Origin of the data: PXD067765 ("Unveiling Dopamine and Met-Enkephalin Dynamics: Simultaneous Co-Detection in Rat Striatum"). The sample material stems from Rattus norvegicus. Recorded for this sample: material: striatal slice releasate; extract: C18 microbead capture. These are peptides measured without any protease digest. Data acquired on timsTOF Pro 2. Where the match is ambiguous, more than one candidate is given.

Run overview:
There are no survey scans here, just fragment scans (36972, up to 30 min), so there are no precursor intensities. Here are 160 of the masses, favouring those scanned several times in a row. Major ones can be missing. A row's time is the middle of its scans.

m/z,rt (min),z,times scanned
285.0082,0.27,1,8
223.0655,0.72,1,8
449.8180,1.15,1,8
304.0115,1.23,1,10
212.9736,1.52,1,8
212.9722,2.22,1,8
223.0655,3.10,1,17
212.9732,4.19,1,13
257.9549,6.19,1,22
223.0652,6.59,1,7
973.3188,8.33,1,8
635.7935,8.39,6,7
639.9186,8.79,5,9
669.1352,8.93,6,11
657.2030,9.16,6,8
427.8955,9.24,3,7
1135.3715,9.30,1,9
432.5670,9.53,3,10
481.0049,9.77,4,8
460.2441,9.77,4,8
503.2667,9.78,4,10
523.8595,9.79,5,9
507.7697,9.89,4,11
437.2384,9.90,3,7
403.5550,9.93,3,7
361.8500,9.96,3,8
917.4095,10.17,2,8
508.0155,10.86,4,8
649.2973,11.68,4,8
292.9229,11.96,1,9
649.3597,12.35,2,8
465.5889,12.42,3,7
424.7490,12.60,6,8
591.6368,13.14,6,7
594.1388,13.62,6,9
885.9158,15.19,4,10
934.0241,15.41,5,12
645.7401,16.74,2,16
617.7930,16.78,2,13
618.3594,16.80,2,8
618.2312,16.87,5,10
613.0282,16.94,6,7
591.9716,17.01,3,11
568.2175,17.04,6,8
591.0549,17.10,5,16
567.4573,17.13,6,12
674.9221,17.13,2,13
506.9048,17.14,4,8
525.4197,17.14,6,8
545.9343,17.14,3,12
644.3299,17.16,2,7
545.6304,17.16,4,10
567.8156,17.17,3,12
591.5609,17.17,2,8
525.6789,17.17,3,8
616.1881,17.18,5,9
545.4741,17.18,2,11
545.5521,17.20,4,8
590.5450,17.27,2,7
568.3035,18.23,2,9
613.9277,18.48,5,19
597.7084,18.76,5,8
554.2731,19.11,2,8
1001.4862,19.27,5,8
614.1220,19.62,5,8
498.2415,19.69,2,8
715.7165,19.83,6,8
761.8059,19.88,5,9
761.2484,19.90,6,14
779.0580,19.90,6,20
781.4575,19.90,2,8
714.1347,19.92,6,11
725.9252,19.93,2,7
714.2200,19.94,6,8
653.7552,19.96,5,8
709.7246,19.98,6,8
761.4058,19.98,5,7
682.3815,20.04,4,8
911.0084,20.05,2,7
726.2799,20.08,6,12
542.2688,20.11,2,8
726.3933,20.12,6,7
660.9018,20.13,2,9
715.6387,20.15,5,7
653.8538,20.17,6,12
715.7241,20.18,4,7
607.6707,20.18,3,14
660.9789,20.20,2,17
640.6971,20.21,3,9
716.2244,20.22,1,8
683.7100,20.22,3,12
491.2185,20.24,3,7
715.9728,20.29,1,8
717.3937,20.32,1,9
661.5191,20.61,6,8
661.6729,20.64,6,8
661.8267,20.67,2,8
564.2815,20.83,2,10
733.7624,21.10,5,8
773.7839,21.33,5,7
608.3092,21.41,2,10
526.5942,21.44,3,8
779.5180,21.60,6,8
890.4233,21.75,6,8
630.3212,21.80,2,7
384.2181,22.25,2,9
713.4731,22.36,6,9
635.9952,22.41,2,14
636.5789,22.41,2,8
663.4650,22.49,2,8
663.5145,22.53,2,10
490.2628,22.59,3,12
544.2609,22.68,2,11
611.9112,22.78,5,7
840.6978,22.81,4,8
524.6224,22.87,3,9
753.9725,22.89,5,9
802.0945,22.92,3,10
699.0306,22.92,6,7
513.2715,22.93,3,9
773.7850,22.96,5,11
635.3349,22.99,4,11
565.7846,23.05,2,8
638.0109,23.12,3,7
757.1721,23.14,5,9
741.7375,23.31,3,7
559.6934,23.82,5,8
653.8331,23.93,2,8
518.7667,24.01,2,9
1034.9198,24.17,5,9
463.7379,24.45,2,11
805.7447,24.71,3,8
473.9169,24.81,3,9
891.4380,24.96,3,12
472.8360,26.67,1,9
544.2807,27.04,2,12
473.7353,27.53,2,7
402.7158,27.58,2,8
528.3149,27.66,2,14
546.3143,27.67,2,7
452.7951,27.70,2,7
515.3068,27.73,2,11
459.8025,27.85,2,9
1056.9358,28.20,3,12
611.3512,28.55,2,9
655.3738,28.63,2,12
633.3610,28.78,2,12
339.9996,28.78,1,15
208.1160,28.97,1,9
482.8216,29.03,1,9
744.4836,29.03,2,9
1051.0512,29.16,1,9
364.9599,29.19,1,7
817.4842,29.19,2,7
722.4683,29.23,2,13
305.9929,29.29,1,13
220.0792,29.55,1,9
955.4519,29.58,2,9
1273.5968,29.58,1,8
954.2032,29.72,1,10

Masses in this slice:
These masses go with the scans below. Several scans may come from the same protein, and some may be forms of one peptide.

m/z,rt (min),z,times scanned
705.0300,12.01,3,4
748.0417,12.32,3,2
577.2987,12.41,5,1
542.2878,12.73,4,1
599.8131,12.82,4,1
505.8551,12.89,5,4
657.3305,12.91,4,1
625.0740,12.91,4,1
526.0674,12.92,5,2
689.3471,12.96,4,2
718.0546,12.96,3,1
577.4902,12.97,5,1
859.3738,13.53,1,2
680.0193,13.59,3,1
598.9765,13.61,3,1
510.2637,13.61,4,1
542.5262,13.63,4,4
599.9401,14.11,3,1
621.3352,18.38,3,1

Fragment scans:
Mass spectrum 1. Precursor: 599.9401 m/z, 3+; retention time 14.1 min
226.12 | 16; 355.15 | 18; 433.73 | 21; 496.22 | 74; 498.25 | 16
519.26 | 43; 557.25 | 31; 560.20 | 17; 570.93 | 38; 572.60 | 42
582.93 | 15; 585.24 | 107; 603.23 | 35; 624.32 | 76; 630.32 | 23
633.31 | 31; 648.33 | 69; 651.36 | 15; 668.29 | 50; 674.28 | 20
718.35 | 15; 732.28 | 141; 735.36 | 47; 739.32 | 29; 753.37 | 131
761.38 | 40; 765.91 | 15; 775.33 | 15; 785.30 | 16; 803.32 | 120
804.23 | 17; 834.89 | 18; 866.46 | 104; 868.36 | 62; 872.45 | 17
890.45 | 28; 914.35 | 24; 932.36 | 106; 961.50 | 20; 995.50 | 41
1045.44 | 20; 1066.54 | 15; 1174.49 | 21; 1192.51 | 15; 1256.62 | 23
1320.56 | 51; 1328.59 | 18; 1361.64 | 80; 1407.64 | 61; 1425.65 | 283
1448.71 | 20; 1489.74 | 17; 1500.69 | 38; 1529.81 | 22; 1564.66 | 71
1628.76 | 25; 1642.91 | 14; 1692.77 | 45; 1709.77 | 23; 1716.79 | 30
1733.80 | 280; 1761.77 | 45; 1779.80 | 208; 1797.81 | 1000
Peptide: (ac)-SDKPDM(ox)AEIEKFDKS
ID confidence: firm, 99%
From: Thymosin beta-4 (Tmsb4x, P62329)
Annotated peaks: 1797.81 -> parent | 1425.65 -> y12 | 732.28 -> b6 | 753.37 -> y6 | 803.32 -> b7 | 585.24 -> b5 | 932.36 -> b8 | 866.46 -> y7 | 1361.64 -> y12-CH4SO | 624.32 -> y5 | 1564.66 -> b13 | 868.36 -> b8-CH4SO | 1407.64 -> y12-H2O | 668.29 -> b6-CH4SO | 735.36 -> y6-H2O | 1692.77 -> b14 | 995.50 -> y8 | 1500.69 -> b13-CH4SO | 557.25 -> a5 | 739.32 -> b7-CH4SO | 1628.76 -> b14-CH4SO | 914.35 -> b8-H2O | 433.73 -> y7(2+) | 1174.49 -> b10 | 1045.44 -> b9 | 355.15 -> b3-H2O | 834.89 -> y14(2+) | 1328.59 -> y11 | 1489.74 -> y13-CH4SO | 560.20 -> int. PDM(ox)AE | 785.30 -> b7-H2O | 498.25 -> y8(2+) | 1066.54 -> y9 | 775.33 -> a7

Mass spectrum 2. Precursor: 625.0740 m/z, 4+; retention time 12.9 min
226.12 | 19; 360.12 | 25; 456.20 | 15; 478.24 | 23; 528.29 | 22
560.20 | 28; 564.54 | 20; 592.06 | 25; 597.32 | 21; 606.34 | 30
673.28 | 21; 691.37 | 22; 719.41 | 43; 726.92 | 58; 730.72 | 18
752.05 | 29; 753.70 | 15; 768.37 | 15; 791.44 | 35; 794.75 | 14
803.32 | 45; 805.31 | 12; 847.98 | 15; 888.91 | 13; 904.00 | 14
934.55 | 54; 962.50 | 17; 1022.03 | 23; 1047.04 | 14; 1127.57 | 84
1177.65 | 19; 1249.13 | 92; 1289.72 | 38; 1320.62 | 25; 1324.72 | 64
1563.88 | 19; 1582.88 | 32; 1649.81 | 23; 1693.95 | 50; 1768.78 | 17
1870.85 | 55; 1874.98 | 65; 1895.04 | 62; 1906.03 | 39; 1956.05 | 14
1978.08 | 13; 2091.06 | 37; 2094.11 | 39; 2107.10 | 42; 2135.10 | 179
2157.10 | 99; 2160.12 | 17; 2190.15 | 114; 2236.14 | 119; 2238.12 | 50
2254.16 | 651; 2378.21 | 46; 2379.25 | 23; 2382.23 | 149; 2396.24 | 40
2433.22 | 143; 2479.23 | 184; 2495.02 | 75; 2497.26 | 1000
Peptide: DKPDM(ox)AEIEKFDKSKLKKTET
ID confidence: firm, 99%
From: Thymosin beta-4 (Tmsb4x, P62329)
Annotated peaks: 2497.26 -> parent | 2254.16 -> y19 | 2382.23 -> y20 | 2236.14 -> y19-H2O | 2190.15 -> y19-CH4SO | 2157.10 -> y18 | 1249.13 -> parent(2+) | 1127.57 -> y19(2+) | 1324.72 -> y11 | 1895.04 -> y16 | 726.92 -> y12(2+) | 934.55 -> y8 | 2378.21 -> b20 | 803.32 -> b7 | 719.41 -> y6 | 791.44 -> y13(2+) | 606.34 -> y5 | 752.05 -> y19(3+) | 560.20 -> int. PDM(ox)AE | 1320.62 -> b11 | 360.12 -> int. PDM(ox) | 478.24 -> y4 | 2379.25 -> b20 13C | 673.28 -> int. PDM(ox)AEI | 226.12 -> b2-H2O | 1563.88 -> y13-H2O | 1177.65 -> y10 | 456.20 -> b4 | 847.98 -> y14(2+) | 794.75 -> y20(3+) | 904.00 -> y15-NH3(2+) | 1956.05 -> b17-CH4SO | 1978.08 -> y17-CH4SO

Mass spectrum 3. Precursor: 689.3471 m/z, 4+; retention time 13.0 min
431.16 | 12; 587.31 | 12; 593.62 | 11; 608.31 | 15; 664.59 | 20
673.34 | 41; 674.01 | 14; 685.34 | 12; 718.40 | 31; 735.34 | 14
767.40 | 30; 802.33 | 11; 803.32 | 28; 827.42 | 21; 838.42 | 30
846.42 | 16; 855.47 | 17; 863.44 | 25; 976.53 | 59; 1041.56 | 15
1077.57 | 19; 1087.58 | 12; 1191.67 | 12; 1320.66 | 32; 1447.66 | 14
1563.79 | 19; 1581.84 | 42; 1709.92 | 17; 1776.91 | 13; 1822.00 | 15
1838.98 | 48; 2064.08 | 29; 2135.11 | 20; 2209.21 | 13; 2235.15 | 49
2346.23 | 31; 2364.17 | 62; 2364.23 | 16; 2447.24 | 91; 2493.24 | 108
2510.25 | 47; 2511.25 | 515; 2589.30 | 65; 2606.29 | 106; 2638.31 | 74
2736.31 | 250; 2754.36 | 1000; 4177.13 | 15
Against scan 2, this peptide measures about 257.09 Da heavier. Shared peaks include scan 2's b7. Shifted by that mass: scan 2's y4 to 735.34 (y6 here), y5 to 863.44 (y7 here), y6 to 976.53 (y8 here), y8 to 1191.67 (y10 here), y11 to 1581.84 (y13 here).
Peptide: DKPDM(ox)AEIEKFDKSKLKKTETQE
ID confidence: good, 90%
From: Thymosin beta-4 (Tmsb4x, P62329)
Annotated peaks: 2754.36 -> parent | 2511.25 -> y21 | 2493.24 -> y21-H2O | 2447.24 -> y21-CH4SO | 2589.30 -> b22-H2O | 976.53 -> y8 | 2235.15 -> y19-CH4SO | 1838.98 -> y15 | 1581.84 -> y13 | 673.34 -> parent-CH4SO(4+) | 2064.08 -> y17-NH3 | 803.32 -> b7 | 863.44 -> y7 | 2135.11 -> y18-NH3 | 1563.79 -> y13-H2O | 1709.92 -> y14 | 855.47 -> y14(2+) | 846.42 -> y7-NH3 | 674.01 -> b17(3+) | 735.34 -> y6 | 587.31 -> y10-H2O(2+) | 431.16 -> int. PDM(ox)A | 1087.58 -> y9-NH3 | 1191.67 -> y10 | 593.62 -> b15(3+)

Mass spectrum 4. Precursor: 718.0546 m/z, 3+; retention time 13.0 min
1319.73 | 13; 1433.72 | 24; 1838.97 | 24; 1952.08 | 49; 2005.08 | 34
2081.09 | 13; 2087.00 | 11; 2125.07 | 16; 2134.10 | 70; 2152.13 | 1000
Peptide: AEIEKFDKSKLKKTETQE
ID confidence: good, 90%
From: Thymosin beta-4 (Tmsb4x, P62329)
Annotated peaks: 2152.13 -> parent | 2005.08 -> b17 | 1838.97 -> y15 | 2081.09 -> y17

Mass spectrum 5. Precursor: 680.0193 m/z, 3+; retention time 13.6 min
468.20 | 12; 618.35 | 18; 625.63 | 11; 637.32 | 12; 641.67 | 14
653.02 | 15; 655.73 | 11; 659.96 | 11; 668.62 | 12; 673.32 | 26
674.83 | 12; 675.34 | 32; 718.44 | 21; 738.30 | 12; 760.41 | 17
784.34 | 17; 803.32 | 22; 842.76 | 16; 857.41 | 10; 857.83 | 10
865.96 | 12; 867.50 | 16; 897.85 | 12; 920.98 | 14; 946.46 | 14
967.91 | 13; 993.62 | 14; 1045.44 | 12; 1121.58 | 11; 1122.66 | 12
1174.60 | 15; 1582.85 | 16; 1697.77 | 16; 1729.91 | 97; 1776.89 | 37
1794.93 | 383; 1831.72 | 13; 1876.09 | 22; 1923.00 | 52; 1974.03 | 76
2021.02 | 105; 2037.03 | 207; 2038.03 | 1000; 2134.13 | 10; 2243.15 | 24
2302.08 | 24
Relative to scan 2, the neutral mass is about 459.23 Da lighter. The peaks in common include that scan's b7. Shifted by that mass, divided by the ion's charge: scan 2's y19 to 1794.93 (y15 here), y20 to 1923.00 (y16 here), y20(3+) to 641.67 (y16(3+) here).
Peptide: DKPDM(ox)AEIEKFDKSKLK
ID confidence: firm, 99%
From: Thymosin beta-4 (Tmsb4x, P62329)
Annotated peaks: 2038.03 -> parent | 1794.93 -> y15 | 1923.00 -> y16 | 1776.89 -> y15-H2O | 803.32 -> b7 | 718.44 -> y6 | 618.35 -> y10(2+) | 1582.85 -> y13 | 946.46 -> b16(2+) | 993.62 -> y8 | 641.67 -> y16(3+) | 1045.44 -> b9 | 1122.66 -> y9

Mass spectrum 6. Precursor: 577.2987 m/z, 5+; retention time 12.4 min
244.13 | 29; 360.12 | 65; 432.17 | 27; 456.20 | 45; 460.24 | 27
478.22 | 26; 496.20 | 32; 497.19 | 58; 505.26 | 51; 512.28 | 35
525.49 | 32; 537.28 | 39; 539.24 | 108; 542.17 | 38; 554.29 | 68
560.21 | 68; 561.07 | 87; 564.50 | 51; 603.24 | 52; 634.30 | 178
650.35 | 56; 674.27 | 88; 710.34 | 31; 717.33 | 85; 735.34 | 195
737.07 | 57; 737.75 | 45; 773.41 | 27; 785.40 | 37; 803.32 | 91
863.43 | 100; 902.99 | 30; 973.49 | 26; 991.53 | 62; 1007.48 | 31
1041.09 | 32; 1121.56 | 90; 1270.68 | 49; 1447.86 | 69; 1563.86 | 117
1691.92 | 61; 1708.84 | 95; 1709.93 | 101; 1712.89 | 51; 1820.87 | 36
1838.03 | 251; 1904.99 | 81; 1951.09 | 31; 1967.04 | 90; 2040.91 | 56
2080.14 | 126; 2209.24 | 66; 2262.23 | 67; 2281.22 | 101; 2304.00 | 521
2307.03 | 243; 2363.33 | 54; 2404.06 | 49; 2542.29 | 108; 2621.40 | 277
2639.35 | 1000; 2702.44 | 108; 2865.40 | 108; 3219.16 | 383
Compared with scan 3, this peptide measures about 128.10 Da heavier. Recurring here: that scan's b7. Moved by the same mass: scan 3's y6 to 863.43 (y7 here), y7 to 991.53 (y8 here), y13 to 1709.93 (y14 here), y14 to 1838.03 (y15 here), y15 to 1967.04 (y16 here).
Peptide: DKPDM(ox)AEIEKFDKSKLKKTETQEK
ID confidence: firm, 99%
From: Thymosin beta-4 (Tmsb4x, P62329)
Annotated peaks: 2639.35 -> y22 | 2621.40 -> y22-H2O | 1838.03 -> y15 | 735.34 -> y6 | 634.30 -> y5 | 2080.14 -> y17 | 539.24 -> b5-CH4SO | 2542.29 -> y21 | 1709.93 -> y14 | 863.43 -> y7 | 803.32 -> b7 | 1967.04 -> y16 | 674.27 -> b6 | 717.33 -> y6-H2O | 1447.86 -> y12 | 560.21 -> int. PDM(ox)AE | 554.29 -> y23(5+) | 2262.23 -> y19-H2O | 2209.24 -> y18 | 360.12 -> int. PDM(ox) | 991.53 -> y8 | 1691.92 -> y14-H2O | 737.07 -> y18(3+) | 603.24 -> b5 | 505.26 -> y4 | 564.50 -> parent-CH4SO(5+) | 456.20 -> b4 | 244.13 -> b2 | 460.24 -> int. KTET | 773.41 -> y13-NH3(2+) | 478.22 -> int. FDKS

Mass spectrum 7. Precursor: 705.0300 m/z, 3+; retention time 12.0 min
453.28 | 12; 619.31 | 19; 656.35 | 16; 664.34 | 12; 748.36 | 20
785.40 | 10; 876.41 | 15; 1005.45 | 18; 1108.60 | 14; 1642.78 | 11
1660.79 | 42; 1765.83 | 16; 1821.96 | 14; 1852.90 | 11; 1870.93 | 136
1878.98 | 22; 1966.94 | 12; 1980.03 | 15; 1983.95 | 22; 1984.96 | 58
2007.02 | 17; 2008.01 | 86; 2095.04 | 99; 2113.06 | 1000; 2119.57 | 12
Peptide: KNPLPSKETIEQEKQAGES
ID confidence: firm, 99%
From: Thymosin beta-4 (Tmsb4x, P62329)
Annotated peaks: 2113.06 -> parent | 1870.93 -> y17 | 2008.01 -> b18 | 1984.96 -> y18 | 1660.79 -> y15 | 1878.98 -> b17 | 748.36 -> y7 | 619.31 -> y6 | 1005.45 -> y9 | 656.35 -> int. PSKETI | 876.41 -> y8 | 1980.03 -> a18 | 1108.60 -> b10 | 1821.96 -> b16 | 453.28 -> b4 | 1966.94 -> y18-H2O | 1852.90 -> y17-H2O | 1642.78 -> y15-H2O

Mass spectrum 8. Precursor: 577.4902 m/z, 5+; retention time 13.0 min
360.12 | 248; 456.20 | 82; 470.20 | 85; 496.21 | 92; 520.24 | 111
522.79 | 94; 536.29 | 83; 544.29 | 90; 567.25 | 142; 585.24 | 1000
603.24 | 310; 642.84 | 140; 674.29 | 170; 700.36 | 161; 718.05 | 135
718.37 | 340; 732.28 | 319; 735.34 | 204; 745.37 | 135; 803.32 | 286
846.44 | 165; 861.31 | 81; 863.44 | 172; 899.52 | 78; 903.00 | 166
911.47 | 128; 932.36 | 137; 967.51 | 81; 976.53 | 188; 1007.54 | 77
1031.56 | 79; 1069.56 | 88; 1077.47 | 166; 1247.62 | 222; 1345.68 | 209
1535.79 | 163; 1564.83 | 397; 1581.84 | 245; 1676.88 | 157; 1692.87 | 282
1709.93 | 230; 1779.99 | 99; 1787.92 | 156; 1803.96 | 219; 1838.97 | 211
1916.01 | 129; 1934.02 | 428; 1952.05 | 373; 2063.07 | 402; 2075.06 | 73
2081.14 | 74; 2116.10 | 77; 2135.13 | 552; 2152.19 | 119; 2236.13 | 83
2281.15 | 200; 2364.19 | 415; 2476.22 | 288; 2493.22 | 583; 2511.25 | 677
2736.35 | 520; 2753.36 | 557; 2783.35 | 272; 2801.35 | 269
Compared with scan 1, this peptide measures about 1085.62 Da heavier. Shared peaks include scan 1's b5, b6, b7 and b8. Shifted by that mass: scan 1's y5 to 1709.93 (y14 here), y6 to 1838.97 (y15 here), y7 to 1952.05 (y16 here), y12 to 2511.25 (y21 here).
Peptide: (ac)-SDKPDM(ox)AEIEKFDKSKLKKTETQE
ID confidence: firm, 99%
From: Thymosin beta-4 (Tmsb4x, P62329)
Annotated peaks: 585.24 -> b5 | 2511.25 -> y21 | 2493.22 -> y21-H2O | 2135.13 -> y18-NH3 | 2736.35 -> b23 | 1934.02 -> y16-H2O | 2063.07 -> y17-H2O | 1564.83 -> y13-NH3 | 1952.05 -> y16 | 732.28 -> b6 | 803.32 -> b7 | 360.12 -> int. PDM(ox) | 1581.84 -> y13 | 1709.93 -> y14 | 1247.62 -> y21-NH3(2+) | 1838.97 -> y15 | 735.34 -> y6 | 2281.15 -> y19-H2O | 976.53 -> y8 | 863.44 -> y7 | 567.25 -> b5-H2O | 932.36 -> b8 | 718.05 -> y18(3+) | 911.47 -> y15-NH3(2+) | 520.24 -> int. EKFD | 456.20 -> int. DKPD | 967.51 -> y16-H2O(2+)

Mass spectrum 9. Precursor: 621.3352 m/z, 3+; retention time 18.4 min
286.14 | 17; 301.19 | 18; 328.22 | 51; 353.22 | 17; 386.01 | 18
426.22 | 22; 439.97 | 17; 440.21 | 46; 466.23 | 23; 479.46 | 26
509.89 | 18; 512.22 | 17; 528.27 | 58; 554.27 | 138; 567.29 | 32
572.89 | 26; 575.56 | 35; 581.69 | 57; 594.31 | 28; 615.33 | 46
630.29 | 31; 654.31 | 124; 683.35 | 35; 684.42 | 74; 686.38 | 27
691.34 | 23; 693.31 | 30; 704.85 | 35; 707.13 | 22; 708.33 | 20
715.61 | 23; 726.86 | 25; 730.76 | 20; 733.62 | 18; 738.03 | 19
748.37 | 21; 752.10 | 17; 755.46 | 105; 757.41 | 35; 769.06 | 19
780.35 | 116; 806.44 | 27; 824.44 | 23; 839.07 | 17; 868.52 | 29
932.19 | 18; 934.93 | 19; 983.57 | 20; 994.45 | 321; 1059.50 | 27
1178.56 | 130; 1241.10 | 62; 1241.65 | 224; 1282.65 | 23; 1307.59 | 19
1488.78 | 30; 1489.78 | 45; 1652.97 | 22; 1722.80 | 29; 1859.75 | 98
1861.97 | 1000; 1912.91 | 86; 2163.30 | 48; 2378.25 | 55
Peptide: (ac)-SRELHDVDLAEVKPLV
ID confidence: firm, 99%
From: Protein NDRG1 (Ndrg1, Q6JE36)
Annotated peaks: 1861.97 -> parent | 994.45 -> b8 | 554.27 -> b9(2+) | 1178.56 -> b10 | 654.31 -> b11(2+) | 780.35 -> b6 | 755.46 -> y7 | 684.42 -> y6 | 528.27 -> b4 | 328.22 -> y3 | 615.33 -> parent-H2O(3+) | 440.21 -> b7(2+) | 868.52 -> y8 | 983.57 -> y9 | 1307.59 -> b11 | 286.14 -> b2

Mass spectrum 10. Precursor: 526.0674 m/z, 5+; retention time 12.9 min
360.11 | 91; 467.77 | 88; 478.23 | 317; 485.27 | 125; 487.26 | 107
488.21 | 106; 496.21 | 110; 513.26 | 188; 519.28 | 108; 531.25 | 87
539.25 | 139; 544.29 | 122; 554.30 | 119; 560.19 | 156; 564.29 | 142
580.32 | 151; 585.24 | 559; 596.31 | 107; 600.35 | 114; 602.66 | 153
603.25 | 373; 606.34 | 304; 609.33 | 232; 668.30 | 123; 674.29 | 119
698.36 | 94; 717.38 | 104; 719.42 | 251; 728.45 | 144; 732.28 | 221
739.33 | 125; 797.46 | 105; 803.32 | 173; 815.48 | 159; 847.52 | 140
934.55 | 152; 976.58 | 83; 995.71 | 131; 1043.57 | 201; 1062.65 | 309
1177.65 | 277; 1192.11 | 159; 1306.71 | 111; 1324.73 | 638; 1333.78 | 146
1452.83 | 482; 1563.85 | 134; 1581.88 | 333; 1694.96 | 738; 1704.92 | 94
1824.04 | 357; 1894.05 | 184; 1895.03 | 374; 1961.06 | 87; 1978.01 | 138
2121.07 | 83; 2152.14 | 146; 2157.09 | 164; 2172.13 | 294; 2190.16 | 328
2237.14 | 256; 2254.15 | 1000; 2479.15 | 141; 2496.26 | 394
Against scan 8, this peptide measures about 257.11 Da lighter. Shared peaks include scan 8's b5, b6 and b7. Shifted by that mass: scan 8's y7 to 606.34 (y5 here), y8 to 719.42 (y6 here), y13 to 1324.73 (y11 here), y14 to 1452.83 (y12 here), y15 to 1581.88 (y13 here).
Peptide: (ac)-SDKPDM(ox)AEIEKFDKSKLKKTET
ID confidence: firm, 99%
From: Thymosin beta-4 (Tmsb4x, P62329)
Annotated peaks: 2254.15 -> y19 | 1694.96 -> y14 | 1324.73 -> y11 | 585.24 -> b5 | 1452.83 -> y12 | 1895.03 -> y16 | 1581.88 -> y13 | 2190.16 -> y19-CH4SO | 478.23 -> int. FDKS | 1062.65 -> y9 | 606.34 -> y5 | 1177.65 -> y10 | 2237.14 -> y19-NH3 | 719.42 -> y6 | 732.28 -> b6 | 513.26 -> parent-CH4SO(5+) | 803.32 -> b7 | 2157.09 -> y18 | 560.19 -> int. PDM(ox)AE | 934.55 -> y8 | 847.52 -> y7 | 1563.85 -> y13-H2O | 739.33 -> b7-CH4SO | 1306.71 -> y11-H2O | 519.28 -> int. KFDK | 488.21 -> int. KPDM(ox) | 467.77 -> y8(2+)

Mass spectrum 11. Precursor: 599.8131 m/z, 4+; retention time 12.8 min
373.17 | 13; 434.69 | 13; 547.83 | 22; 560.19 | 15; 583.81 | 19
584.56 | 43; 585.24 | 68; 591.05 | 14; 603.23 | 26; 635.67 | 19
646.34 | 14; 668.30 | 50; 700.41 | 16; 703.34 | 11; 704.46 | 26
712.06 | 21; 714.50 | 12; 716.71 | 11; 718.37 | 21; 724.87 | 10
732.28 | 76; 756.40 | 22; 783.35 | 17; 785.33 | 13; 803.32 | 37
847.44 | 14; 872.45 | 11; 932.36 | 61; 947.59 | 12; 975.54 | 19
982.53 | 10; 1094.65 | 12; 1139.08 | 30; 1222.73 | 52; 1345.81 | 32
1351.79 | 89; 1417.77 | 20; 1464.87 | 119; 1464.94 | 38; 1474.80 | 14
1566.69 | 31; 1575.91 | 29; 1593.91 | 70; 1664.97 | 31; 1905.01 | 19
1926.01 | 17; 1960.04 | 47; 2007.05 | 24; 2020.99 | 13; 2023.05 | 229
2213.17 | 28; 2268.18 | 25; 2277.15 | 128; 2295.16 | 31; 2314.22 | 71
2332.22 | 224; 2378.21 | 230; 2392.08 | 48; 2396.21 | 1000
Against scan 10, this peptide measures about 230.08 Da lighter. The peaks in common include that scan's b5, b6 and b7. Moved by the same mass: scan 10's y10 to 947.59 (y8 here), y11 to 1094.65 (y9 here), y12 to 1222.73 (y10 here), y13 to 1351.79 (y11 here), y14 to 1464.87 (y12 here).
Peptide: (ac)-SDKPDM(ox)AEIEKFDKSKLKKT
ID confidence: firm, 99%
From: Thymosin beta-4 (Tmsb4x, P62329)
Annotated peaks: 2396.21 -> parent | 2277.15 -> b19 | 1464.87 -> y12 | 1351.79 -> y11 | 732.28 -> b6 | 1593.91 -> y13 | 585.24 -> b5 | 932.36 -> b8 | 1222.73 -> y10 | 803.32 -> b7 | 1664.97 -> y14 | 1139.08 -> b19(2+) | 1575.91 -> y13-H2O | 2213.17 -> b19-CH4SO | 704.46 -> y6 | 2007.05 -> y17-NH3 | 756.40 -> y19(3+) | 547.83 -> y9(2+) | 583.81 -> parent-CH4SO(4+) | 560.19 -> int. PDM(ox)AE | 785.33 -> b7-H2O | 373.17 -> b3 | 2020.99 -> b17 | 947.59 -> y8 | 1094.65 -> y9

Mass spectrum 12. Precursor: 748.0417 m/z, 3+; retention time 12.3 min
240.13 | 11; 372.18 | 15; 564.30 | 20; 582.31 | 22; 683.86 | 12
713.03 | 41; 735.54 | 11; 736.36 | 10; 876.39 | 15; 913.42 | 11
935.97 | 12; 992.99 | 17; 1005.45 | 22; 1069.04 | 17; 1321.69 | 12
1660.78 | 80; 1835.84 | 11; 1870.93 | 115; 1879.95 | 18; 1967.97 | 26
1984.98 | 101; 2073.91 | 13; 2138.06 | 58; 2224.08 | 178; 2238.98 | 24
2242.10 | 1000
Against scan 7, the neutral mass is about 129.04 Da heavier. The peaks in common include scan 7's y8, y9, y15, y17 and y18. Shifted by that mass: scan 7's b4 to 582.31 (b5 here).
Peptide: EKNPLPSKETIEQEKQAGES
ID confidence: good, 90%
From: Thymosin beta-4 (Tmsb4x, P62329)
Annotated peaks: 2242.10 -> parent | 1870.93 -> y17 | 1984.98 -> y18 | 1660.78 -> y15 | 1967.97 -> y18-NH3 | 1005.45 -> y9 | 582.31 -> b5 | 564.30 -> b5-H2O | 1879.95 -> b16 | 992.99 -> y18(2+) | 1069.04 -> b19(2+) | 372.18 -> b3 | 876.39 -> y8 | 935.97 -> y17(2+) | 683.86 -> b12(2+) | 240.13 -> b2-H2O

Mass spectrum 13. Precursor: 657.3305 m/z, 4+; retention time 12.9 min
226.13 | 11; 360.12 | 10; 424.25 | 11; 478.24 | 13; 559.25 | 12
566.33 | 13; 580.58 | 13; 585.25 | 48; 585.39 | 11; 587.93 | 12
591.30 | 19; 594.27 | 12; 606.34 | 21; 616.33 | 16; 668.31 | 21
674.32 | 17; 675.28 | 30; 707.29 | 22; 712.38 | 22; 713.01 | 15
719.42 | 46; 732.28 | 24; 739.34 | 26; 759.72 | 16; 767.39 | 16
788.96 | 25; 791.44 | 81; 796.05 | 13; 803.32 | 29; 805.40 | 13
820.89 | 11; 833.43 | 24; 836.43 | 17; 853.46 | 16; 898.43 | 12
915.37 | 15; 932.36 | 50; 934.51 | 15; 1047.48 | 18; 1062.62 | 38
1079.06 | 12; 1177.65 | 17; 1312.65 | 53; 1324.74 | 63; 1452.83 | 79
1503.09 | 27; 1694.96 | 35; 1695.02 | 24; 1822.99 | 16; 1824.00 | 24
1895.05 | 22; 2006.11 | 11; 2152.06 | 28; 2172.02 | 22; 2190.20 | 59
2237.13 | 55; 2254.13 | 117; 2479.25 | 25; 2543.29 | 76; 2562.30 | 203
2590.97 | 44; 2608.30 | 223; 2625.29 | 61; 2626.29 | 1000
Same neutral mass as scan 10, at another charge and at about the same time. Shared peaks include scan 10's y5, y6, y10, y11, y12, y14, y16 and y19.
Peptide: (ac)-SDKPDM(ox)AEIEKFDKSKLKKTET
ID confidence: firm, 99%
From: Thymosin beta-4 (Tmsb4x, P62329)
Annotated peaks: 2626.29 -> parent | 2254.13 -> y19 | 791.44 -> y13(2+) | 1452.83 -> y12 | 1324.74 -> y11 | 2237.13 -> y19-NH3 | 932.36 -> b8 | 585.25 -> b5 | 719.42 -> y6 | 1062.62 -> y9 | 1694.96 -> y14 | 803.32 -> b7 | 2479.25 -> y21-H2O | 732.28 -> b6 | 1824.00 -> y15 | 1895.05 -> y16 | 606.34 -> y5 | 836.43 -> b21(3+) | 1177.65 -> y10 | 674.32 -> b17(3+) | 759.72 -> b19(3+) | 478.24 -> y4 | 1079.06 -> y18(2+) | 424.25 -> y7(2+) | 360.12 -> int. PDM(ox)

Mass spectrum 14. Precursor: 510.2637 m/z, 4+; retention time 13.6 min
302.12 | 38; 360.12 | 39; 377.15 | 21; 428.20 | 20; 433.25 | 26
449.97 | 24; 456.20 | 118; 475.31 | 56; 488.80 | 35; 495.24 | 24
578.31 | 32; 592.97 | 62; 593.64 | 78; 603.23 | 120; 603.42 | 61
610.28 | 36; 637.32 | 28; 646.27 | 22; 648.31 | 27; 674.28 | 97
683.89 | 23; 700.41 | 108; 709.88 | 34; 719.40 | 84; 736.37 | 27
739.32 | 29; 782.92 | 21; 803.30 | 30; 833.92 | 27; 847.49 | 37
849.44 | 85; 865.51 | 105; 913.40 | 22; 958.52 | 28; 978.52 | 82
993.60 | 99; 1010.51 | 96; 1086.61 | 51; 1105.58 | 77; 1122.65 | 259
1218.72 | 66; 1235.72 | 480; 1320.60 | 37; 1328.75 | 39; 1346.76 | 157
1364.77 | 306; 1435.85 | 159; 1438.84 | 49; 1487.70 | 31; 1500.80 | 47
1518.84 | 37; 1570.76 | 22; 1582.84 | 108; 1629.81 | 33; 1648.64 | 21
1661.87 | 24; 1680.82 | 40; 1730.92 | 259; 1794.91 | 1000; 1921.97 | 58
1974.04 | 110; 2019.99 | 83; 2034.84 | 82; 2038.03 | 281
The same neutral mass as scan 5, at another charge and at about the same time. Shared peaks include scan 5's y8, y9, y13 and y15.
Peptide: DKPDM(ox)AEIEKFDKSKLK
ID confidence: firm, 99%
From: Thymosin beta-4 (Tmsb4x, P62329)
Annotated peaks: 1794.91 -> y15 | 1235.72 -> y10 | 1364.77 -> y11 | 2038.03 -> parent | 1122.65 -> y9 | 1730.92 -> y15-CH4SO | 1435.85 -> y12 | 1346.76 -> y11-H2O | 603.23 -> b5 | 456.20 -> b4 | 1582.84 -> y13 | 700.41 -> y6-H2O | 865.51 -> y7 | 993.60 -> y8 | 674.28 -> b6 | 849.44 -> y14(2+) | 593.64 -> b15(3+) | 1105.58 -> y9-NH3 | 1218.72 -> y10-NH3 | 603.42 -> y5 | 475.31 -> y4 | 1680.82 -> y14-NH3 | 360.12 -> int. PDM(ox) | 302.12 -> b5(2+) | 1320.60 -> b11 | 847.49 -> y7-H2O | 1518.84 -> y13-CH4SO | 610.28 -> b6-CH4SO | 488.80 -> y8-NH3(2+) | 709.88 -> y12-NH3(2+) | 803.30 -> b7 | 739.32 -> b7-CH4SO | 433.25 -> y7(2+) | 646.27 -> a6 | 782.92 -> y13-H2O(2+)

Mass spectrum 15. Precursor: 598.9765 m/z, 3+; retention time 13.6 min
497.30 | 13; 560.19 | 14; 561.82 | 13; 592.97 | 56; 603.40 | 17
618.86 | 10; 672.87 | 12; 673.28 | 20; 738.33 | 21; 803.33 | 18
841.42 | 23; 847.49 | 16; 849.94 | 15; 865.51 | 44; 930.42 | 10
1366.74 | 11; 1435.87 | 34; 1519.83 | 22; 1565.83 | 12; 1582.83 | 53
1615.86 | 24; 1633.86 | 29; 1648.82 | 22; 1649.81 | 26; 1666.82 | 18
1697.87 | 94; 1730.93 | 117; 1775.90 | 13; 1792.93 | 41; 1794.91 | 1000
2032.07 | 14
Peptide: PDM(ox)AEIEKFDKSKLK
ID confidence: firm, 99%
From: Thymosin beta-4 (Tmsb4x, P62329)
Annotated peaks: 1794.91 -> parent | 1697.87 -> y14 | 592.97 -> parent-H2O(3+) | 1582.83 -> y13 | 865.51 -> y7 | 1633.86 -> y14-CH4SO | 1649.81 -> b14 13C | 1648.82 -> b14 | 738.33 -> b7-CH4SO | 673.28 -> b6 | 603.40 -> y5 | 847.49 -> y7-H2O | 560.19 -> b5 | 561.82 -> y9(2+) | 497.30 -> y8(2+) | 1565.83 -> y13-NH3 | 930.42 -> b8

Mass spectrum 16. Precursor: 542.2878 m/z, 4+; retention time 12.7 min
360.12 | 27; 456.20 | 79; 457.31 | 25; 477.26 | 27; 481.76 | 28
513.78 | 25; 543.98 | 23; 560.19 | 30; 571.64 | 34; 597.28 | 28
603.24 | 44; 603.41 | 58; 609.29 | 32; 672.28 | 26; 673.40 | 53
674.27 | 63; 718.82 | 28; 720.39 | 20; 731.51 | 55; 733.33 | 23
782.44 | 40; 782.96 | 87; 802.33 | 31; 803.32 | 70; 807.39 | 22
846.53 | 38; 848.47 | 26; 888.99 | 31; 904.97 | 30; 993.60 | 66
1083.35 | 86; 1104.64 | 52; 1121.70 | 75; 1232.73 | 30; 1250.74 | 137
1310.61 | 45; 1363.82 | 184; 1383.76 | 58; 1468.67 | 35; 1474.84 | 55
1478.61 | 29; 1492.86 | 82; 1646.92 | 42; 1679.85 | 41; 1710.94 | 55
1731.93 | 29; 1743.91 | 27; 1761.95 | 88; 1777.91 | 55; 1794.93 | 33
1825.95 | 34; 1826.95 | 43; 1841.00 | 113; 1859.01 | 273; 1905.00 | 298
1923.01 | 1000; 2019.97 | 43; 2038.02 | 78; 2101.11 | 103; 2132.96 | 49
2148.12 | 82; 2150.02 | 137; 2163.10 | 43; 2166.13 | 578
Relative to scan 5, the neutral mass is about 128.09 Da heavier. Shared peaks include that scan's b7. Moved by the same mass: scan 5's y6 to 846.53 (y7 here), y8 to 1121.70 (y9 here), y9 to 1250.74 (y10 here), y13 to 1710.94 (y14 here), y15 to 1923.01 (y16 here).
Peptide: DKPDM(ox)AEIEKFDKSKLKK
ID confidence: firm, 99%
From: Thymosin beta-4 (Tmsb4x, P62329)
Annotated peaks: 1923.01 -> y16 | 2166.13 -> parent | 1905.00 -> y16-H2O | 1859.01 -> y16-CH4SO | 1363.82 -> y11 | 1250.74 -> y10 | 1761.95 -> y15-CH4SO | 1492.86 -> y12 | 456.20 -> b4 | 1121.70 -> y9 | 803.32 -> b7 | 993.60 -> y8 | 674.27 -> b6 | 603.41 -> y5 | 1474.84 -> y12-H2O | 731.51 -> y6 | 1710.94 -> y14 | 673.40 -> y11-H2O(2+) | 603.24 -> b5 | 1826.95 -> y15 13C | 1646.92 -> y14-CH4SO | 782.44 -> y13(2+) | 846.53 -> y7 | 1825.95 -> y15 | 560.19 -> int. PDM(ox)AE | 1232.73 -> y10-H2O | 904.97 -> y15-NH3(2+) | 360.12 -> int. PDM(ox) | 457.31 -> int. KSKL

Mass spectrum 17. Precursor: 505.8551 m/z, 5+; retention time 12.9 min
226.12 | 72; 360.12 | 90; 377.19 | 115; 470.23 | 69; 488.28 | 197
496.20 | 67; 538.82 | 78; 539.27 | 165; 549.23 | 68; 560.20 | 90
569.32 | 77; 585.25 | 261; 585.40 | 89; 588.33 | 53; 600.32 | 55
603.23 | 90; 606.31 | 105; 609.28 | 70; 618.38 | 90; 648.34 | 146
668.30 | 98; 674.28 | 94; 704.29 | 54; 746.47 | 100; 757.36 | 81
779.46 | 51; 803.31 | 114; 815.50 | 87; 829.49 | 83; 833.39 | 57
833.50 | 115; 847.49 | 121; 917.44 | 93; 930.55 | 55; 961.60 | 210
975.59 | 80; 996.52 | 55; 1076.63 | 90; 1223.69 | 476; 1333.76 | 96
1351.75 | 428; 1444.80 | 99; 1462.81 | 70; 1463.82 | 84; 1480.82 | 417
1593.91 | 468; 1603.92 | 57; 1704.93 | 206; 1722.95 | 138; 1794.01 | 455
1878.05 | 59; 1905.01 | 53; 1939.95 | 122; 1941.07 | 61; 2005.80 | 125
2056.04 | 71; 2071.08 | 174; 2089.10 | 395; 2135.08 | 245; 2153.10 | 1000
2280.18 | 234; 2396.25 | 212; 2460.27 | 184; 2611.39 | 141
Relative to scan 13, this peptide measures about 101.05 Da lighter. The peaks in common include scan 13's b5 and b7. Moved by the same mass: scan 13's y4 to 377.19 (y3 here), y6 to 618.38 (y5 here), y11 to 1223.69 (y10 here), y14 to 1593.91 (y13 here), y15 to 1722.95 (y14 here).
Peptide: (ac)-SDKPDM(ox)AEIEKFDKSKLKKTE
ID confidence: firm, 99%
From: Thymosin beta-4 (Tmsb4x, P62329)
Annotated peaks: 2153.10 -> y18 | 1223.69 -> y10 | 1593.91 -> y13 | 1794.01 -> y15 | 1480.82 -> y12 | 2089.10 -> y18-CH4SO | 585.25 -> b5 | 2135.08 -> y18-H2O | 2396.25 -> y20 | 961.60 -> y8 | 1704.93 -> y14-H2O | 488.28 -> y4-NH3 | 1722.95 -> y14 | 377.19 -> y3 | 833.50 -> y7 | 803.31 -> b7 | 746.47 -> y6 | 1333.76 -> y11-H2O | 618.38 -> y5 | 1076.63 -> y9 | 560.20 -> int. PDM(ox)AE | 360.12 -> int. PDM(ox) | 815.50 -> y7-H2O | 1463.82 -> y12-NH3 | 538.82 -> y9(2+) | 2056.04 -> y17 | 1462.81 -> y12-H2O | 470.23 -> b4

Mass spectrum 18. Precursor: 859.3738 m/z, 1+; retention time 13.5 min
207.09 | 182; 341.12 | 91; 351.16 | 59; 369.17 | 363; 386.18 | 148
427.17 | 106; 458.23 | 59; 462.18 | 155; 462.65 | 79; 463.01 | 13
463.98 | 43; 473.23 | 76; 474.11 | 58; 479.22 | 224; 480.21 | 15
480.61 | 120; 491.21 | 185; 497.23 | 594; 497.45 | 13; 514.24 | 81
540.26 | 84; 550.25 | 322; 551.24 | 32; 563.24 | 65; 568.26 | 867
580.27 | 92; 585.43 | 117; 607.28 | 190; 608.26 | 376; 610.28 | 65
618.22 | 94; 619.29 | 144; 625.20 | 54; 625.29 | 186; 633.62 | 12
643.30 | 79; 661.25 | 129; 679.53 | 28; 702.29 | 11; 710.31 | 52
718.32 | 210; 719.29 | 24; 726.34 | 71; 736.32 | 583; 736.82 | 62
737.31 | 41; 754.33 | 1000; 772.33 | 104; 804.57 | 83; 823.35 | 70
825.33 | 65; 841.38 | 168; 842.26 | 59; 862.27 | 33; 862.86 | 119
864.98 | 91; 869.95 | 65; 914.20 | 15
Peptide: (pyro)-QEKQAGES
ID confidence: firm, 98%
From: Thymosin beta-4 (Tmsb4x, P62329)
Annotated peaks: 754.33 -> b7 | 568.26 -> b5 | 497.23 -> b4 | 736.32 -> b7-H2O | 608.26 -> b6-NH3 | 369.17 -> b3 | 550.25 -> b5-H2O | 479.22 -> b4-H2O | 607.28 -> b6-H2O | 625.29 -> b6 | 491.21 -> y5 | 619.29 -> y6 | 540.26 -> a5 | 726.34 -> a7 | 737.31 -> b7-NH3 | 551.24 -> b5-NH3 | 480.21 -> b4-NH3

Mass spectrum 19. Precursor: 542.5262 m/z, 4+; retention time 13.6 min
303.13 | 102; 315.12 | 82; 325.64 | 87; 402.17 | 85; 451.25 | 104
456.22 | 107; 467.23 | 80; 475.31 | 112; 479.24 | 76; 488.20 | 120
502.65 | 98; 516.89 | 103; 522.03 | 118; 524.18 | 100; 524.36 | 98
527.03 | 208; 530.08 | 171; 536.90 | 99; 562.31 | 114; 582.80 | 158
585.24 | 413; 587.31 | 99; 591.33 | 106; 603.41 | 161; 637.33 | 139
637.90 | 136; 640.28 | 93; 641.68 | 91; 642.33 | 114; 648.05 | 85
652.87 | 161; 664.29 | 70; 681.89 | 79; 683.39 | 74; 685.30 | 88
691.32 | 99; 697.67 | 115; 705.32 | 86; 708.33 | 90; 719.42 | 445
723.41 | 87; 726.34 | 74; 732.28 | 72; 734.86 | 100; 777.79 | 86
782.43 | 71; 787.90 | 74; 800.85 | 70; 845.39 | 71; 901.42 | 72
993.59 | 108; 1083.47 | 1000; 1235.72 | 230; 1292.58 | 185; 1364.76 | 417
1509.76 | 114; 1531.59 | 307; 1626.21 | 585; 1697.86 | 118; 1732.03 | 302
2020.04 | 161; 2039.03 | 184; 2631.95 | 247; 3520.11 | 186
Compared with scan 11, the neutral mass is about 229.15 Da lighter. The peaks in common include that scan's b5 and b6. Shifted by that mass: scan 11's y6 to 475.31 (y4 here), y10 to 993.59 (y8 here), y12 to 1235.72 (y10 here), y13 to 1364.76 (y11 here).
Peptide: (ac)-SDKPDM(ox)AEIEKFDKSKLK
ID confidence: firm, 99%
From: Thymosin beta-4 (Tmsb4x, P62329)
Annotated peaks: 1364.76 -> y11 | 585.24 -> b5 | 1235.72 -> y10 | 603.41 -> y5 | 2020.04 -> y17-H2O | 1697.86 -> y14 | 475.31 -> y4 | 993.59 -> y8 | 641.68 -> y16(3+) | 402.17 -> b7(2+) | 732.28 -> b6

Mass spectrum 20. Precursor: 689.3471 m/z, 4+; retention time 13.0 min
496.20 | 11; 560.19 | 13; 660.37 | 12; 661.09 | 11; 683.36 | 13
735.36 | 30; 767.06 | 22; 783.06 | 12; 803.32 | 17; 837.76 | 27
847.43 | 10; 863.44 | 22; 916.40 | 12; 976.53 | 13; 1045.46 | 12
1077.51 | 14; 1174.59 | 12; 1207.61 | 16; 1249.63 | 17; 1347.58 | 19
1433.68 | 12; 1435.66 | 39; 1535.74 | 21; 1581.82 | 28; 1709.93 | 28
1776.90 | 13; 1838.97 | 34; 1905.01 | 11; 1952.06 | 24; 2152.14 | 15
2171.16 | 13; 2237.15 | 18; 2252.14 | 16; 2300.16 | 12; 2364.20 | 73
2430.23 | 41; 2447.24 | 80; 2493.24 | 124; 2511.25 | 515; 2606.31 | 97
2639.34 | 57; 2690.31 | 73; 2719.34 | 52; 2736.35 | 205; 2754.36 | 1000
The same precursor as scan 3 and at about the same time. The peaks in common include scan 3's b7, y7, y8, y13, y14, y15 and y21.
Peptide: DKPDM(ox)AEIEKFDKSKLKKTETQE
ID confidence: firm, 99%
From: Thymosin beta-4 (Tmsb4x, P62329)
Annotated peaks: 2754.36 -> parent | 2511.25 -> y21 | 2493.24 -> y21-H2O | 2447.24 -> y21-CH4SO | 2639.34 -> y22 | 1838.97 -> y15 | 1709.93 -> y14 | 1581.82 -> y13 | 837.76 -> y21(3+) | 1952.06 -> y16 | 767.06 -> y19(3+) | 863.44 -> y7 | 803.32 -> b7 | 1207.61 -> y20(2+) | 2152.14 -> y18 | 976.53 -> y8 | 560.19 -> int. PDM(ox)AE | 660.37 -> y11(2+) | 916.40 -> b8

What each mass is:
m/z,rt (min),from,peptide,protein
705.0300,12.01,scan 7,KNPLPSKETIEQEKQAGES,Tmsb4x
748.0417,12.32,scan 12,EKNPLPSKETIEQEKQAGES,Tmsb4x
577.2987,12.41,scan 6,DKPDM(ox)AEIEKFDKSKLKKTETQEK,Tmsb4x
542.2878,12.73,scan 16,DKPDM(ox)AEIEKFDKSKLKK,Tmsb4x
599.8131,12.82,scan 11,(ac)-SDKPDM(ox)AEIEKFDKSKLKKT,Tmsb4x
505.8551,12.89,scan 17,(ac)-SDKPDM(ox)AEIEKFDKSKLKKTE,Tmsb4x
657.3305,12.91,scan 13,(ac)-SDKPDM(ox)AEIEKFDKSKLKKTET,Tmsb4x
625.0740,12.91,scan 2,DKPDM(ox)AEIEKFDKSKLKKTET,Tmsb4x
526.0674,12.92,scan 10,(ac)-SDKPDM(ox)AEIEKFDKSKLKKTET,Tmsb4x
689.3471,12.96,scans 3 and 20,DKPDM(ox)AEIEKFDKSKLKKTETQE,Tmsb4x
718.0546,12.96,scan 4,AEIEKFDKSKLKKTETQE,Tmsb4x
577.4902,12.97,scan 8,(ac)-SDKPDM(ox)AEIEKFDKSKLKKTETQE,Tmsb4x
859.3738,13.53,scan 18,(pyro)-QEKQAGES,Tmsb4x
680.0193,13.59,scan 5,DKPDM(ox)AEIEKFDKSKLK,Tmsb4x
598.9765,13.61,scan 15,PDM(ox)AEIEKFDKSKLK,Tmsb4x
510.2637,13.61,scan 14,DKPDM(ox)AEIEKFDKSKLK,Tmsb4x
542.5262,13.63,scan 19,(ac)-SDKPDM(ox)AEIEKFDKSKLK,Tmsb4x
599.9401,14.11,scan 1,(ac)-SDKPDM(ox)AEIEKFDKS,Tmsb4x
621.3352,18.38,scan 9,(ac)-SRELHDVDLAEVKPLV,Ndrg1

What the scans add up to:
- Scans 1, 2, 3, 4, 5, 6, 7, 8, 10, 11, 12, 13, 14, 15, 16, 17, 18, 19 and 20: 16 peptides of Thymosin beta-4 (Tmsb4x, P62329). These scans cover residues 2-44 of its 44 residues.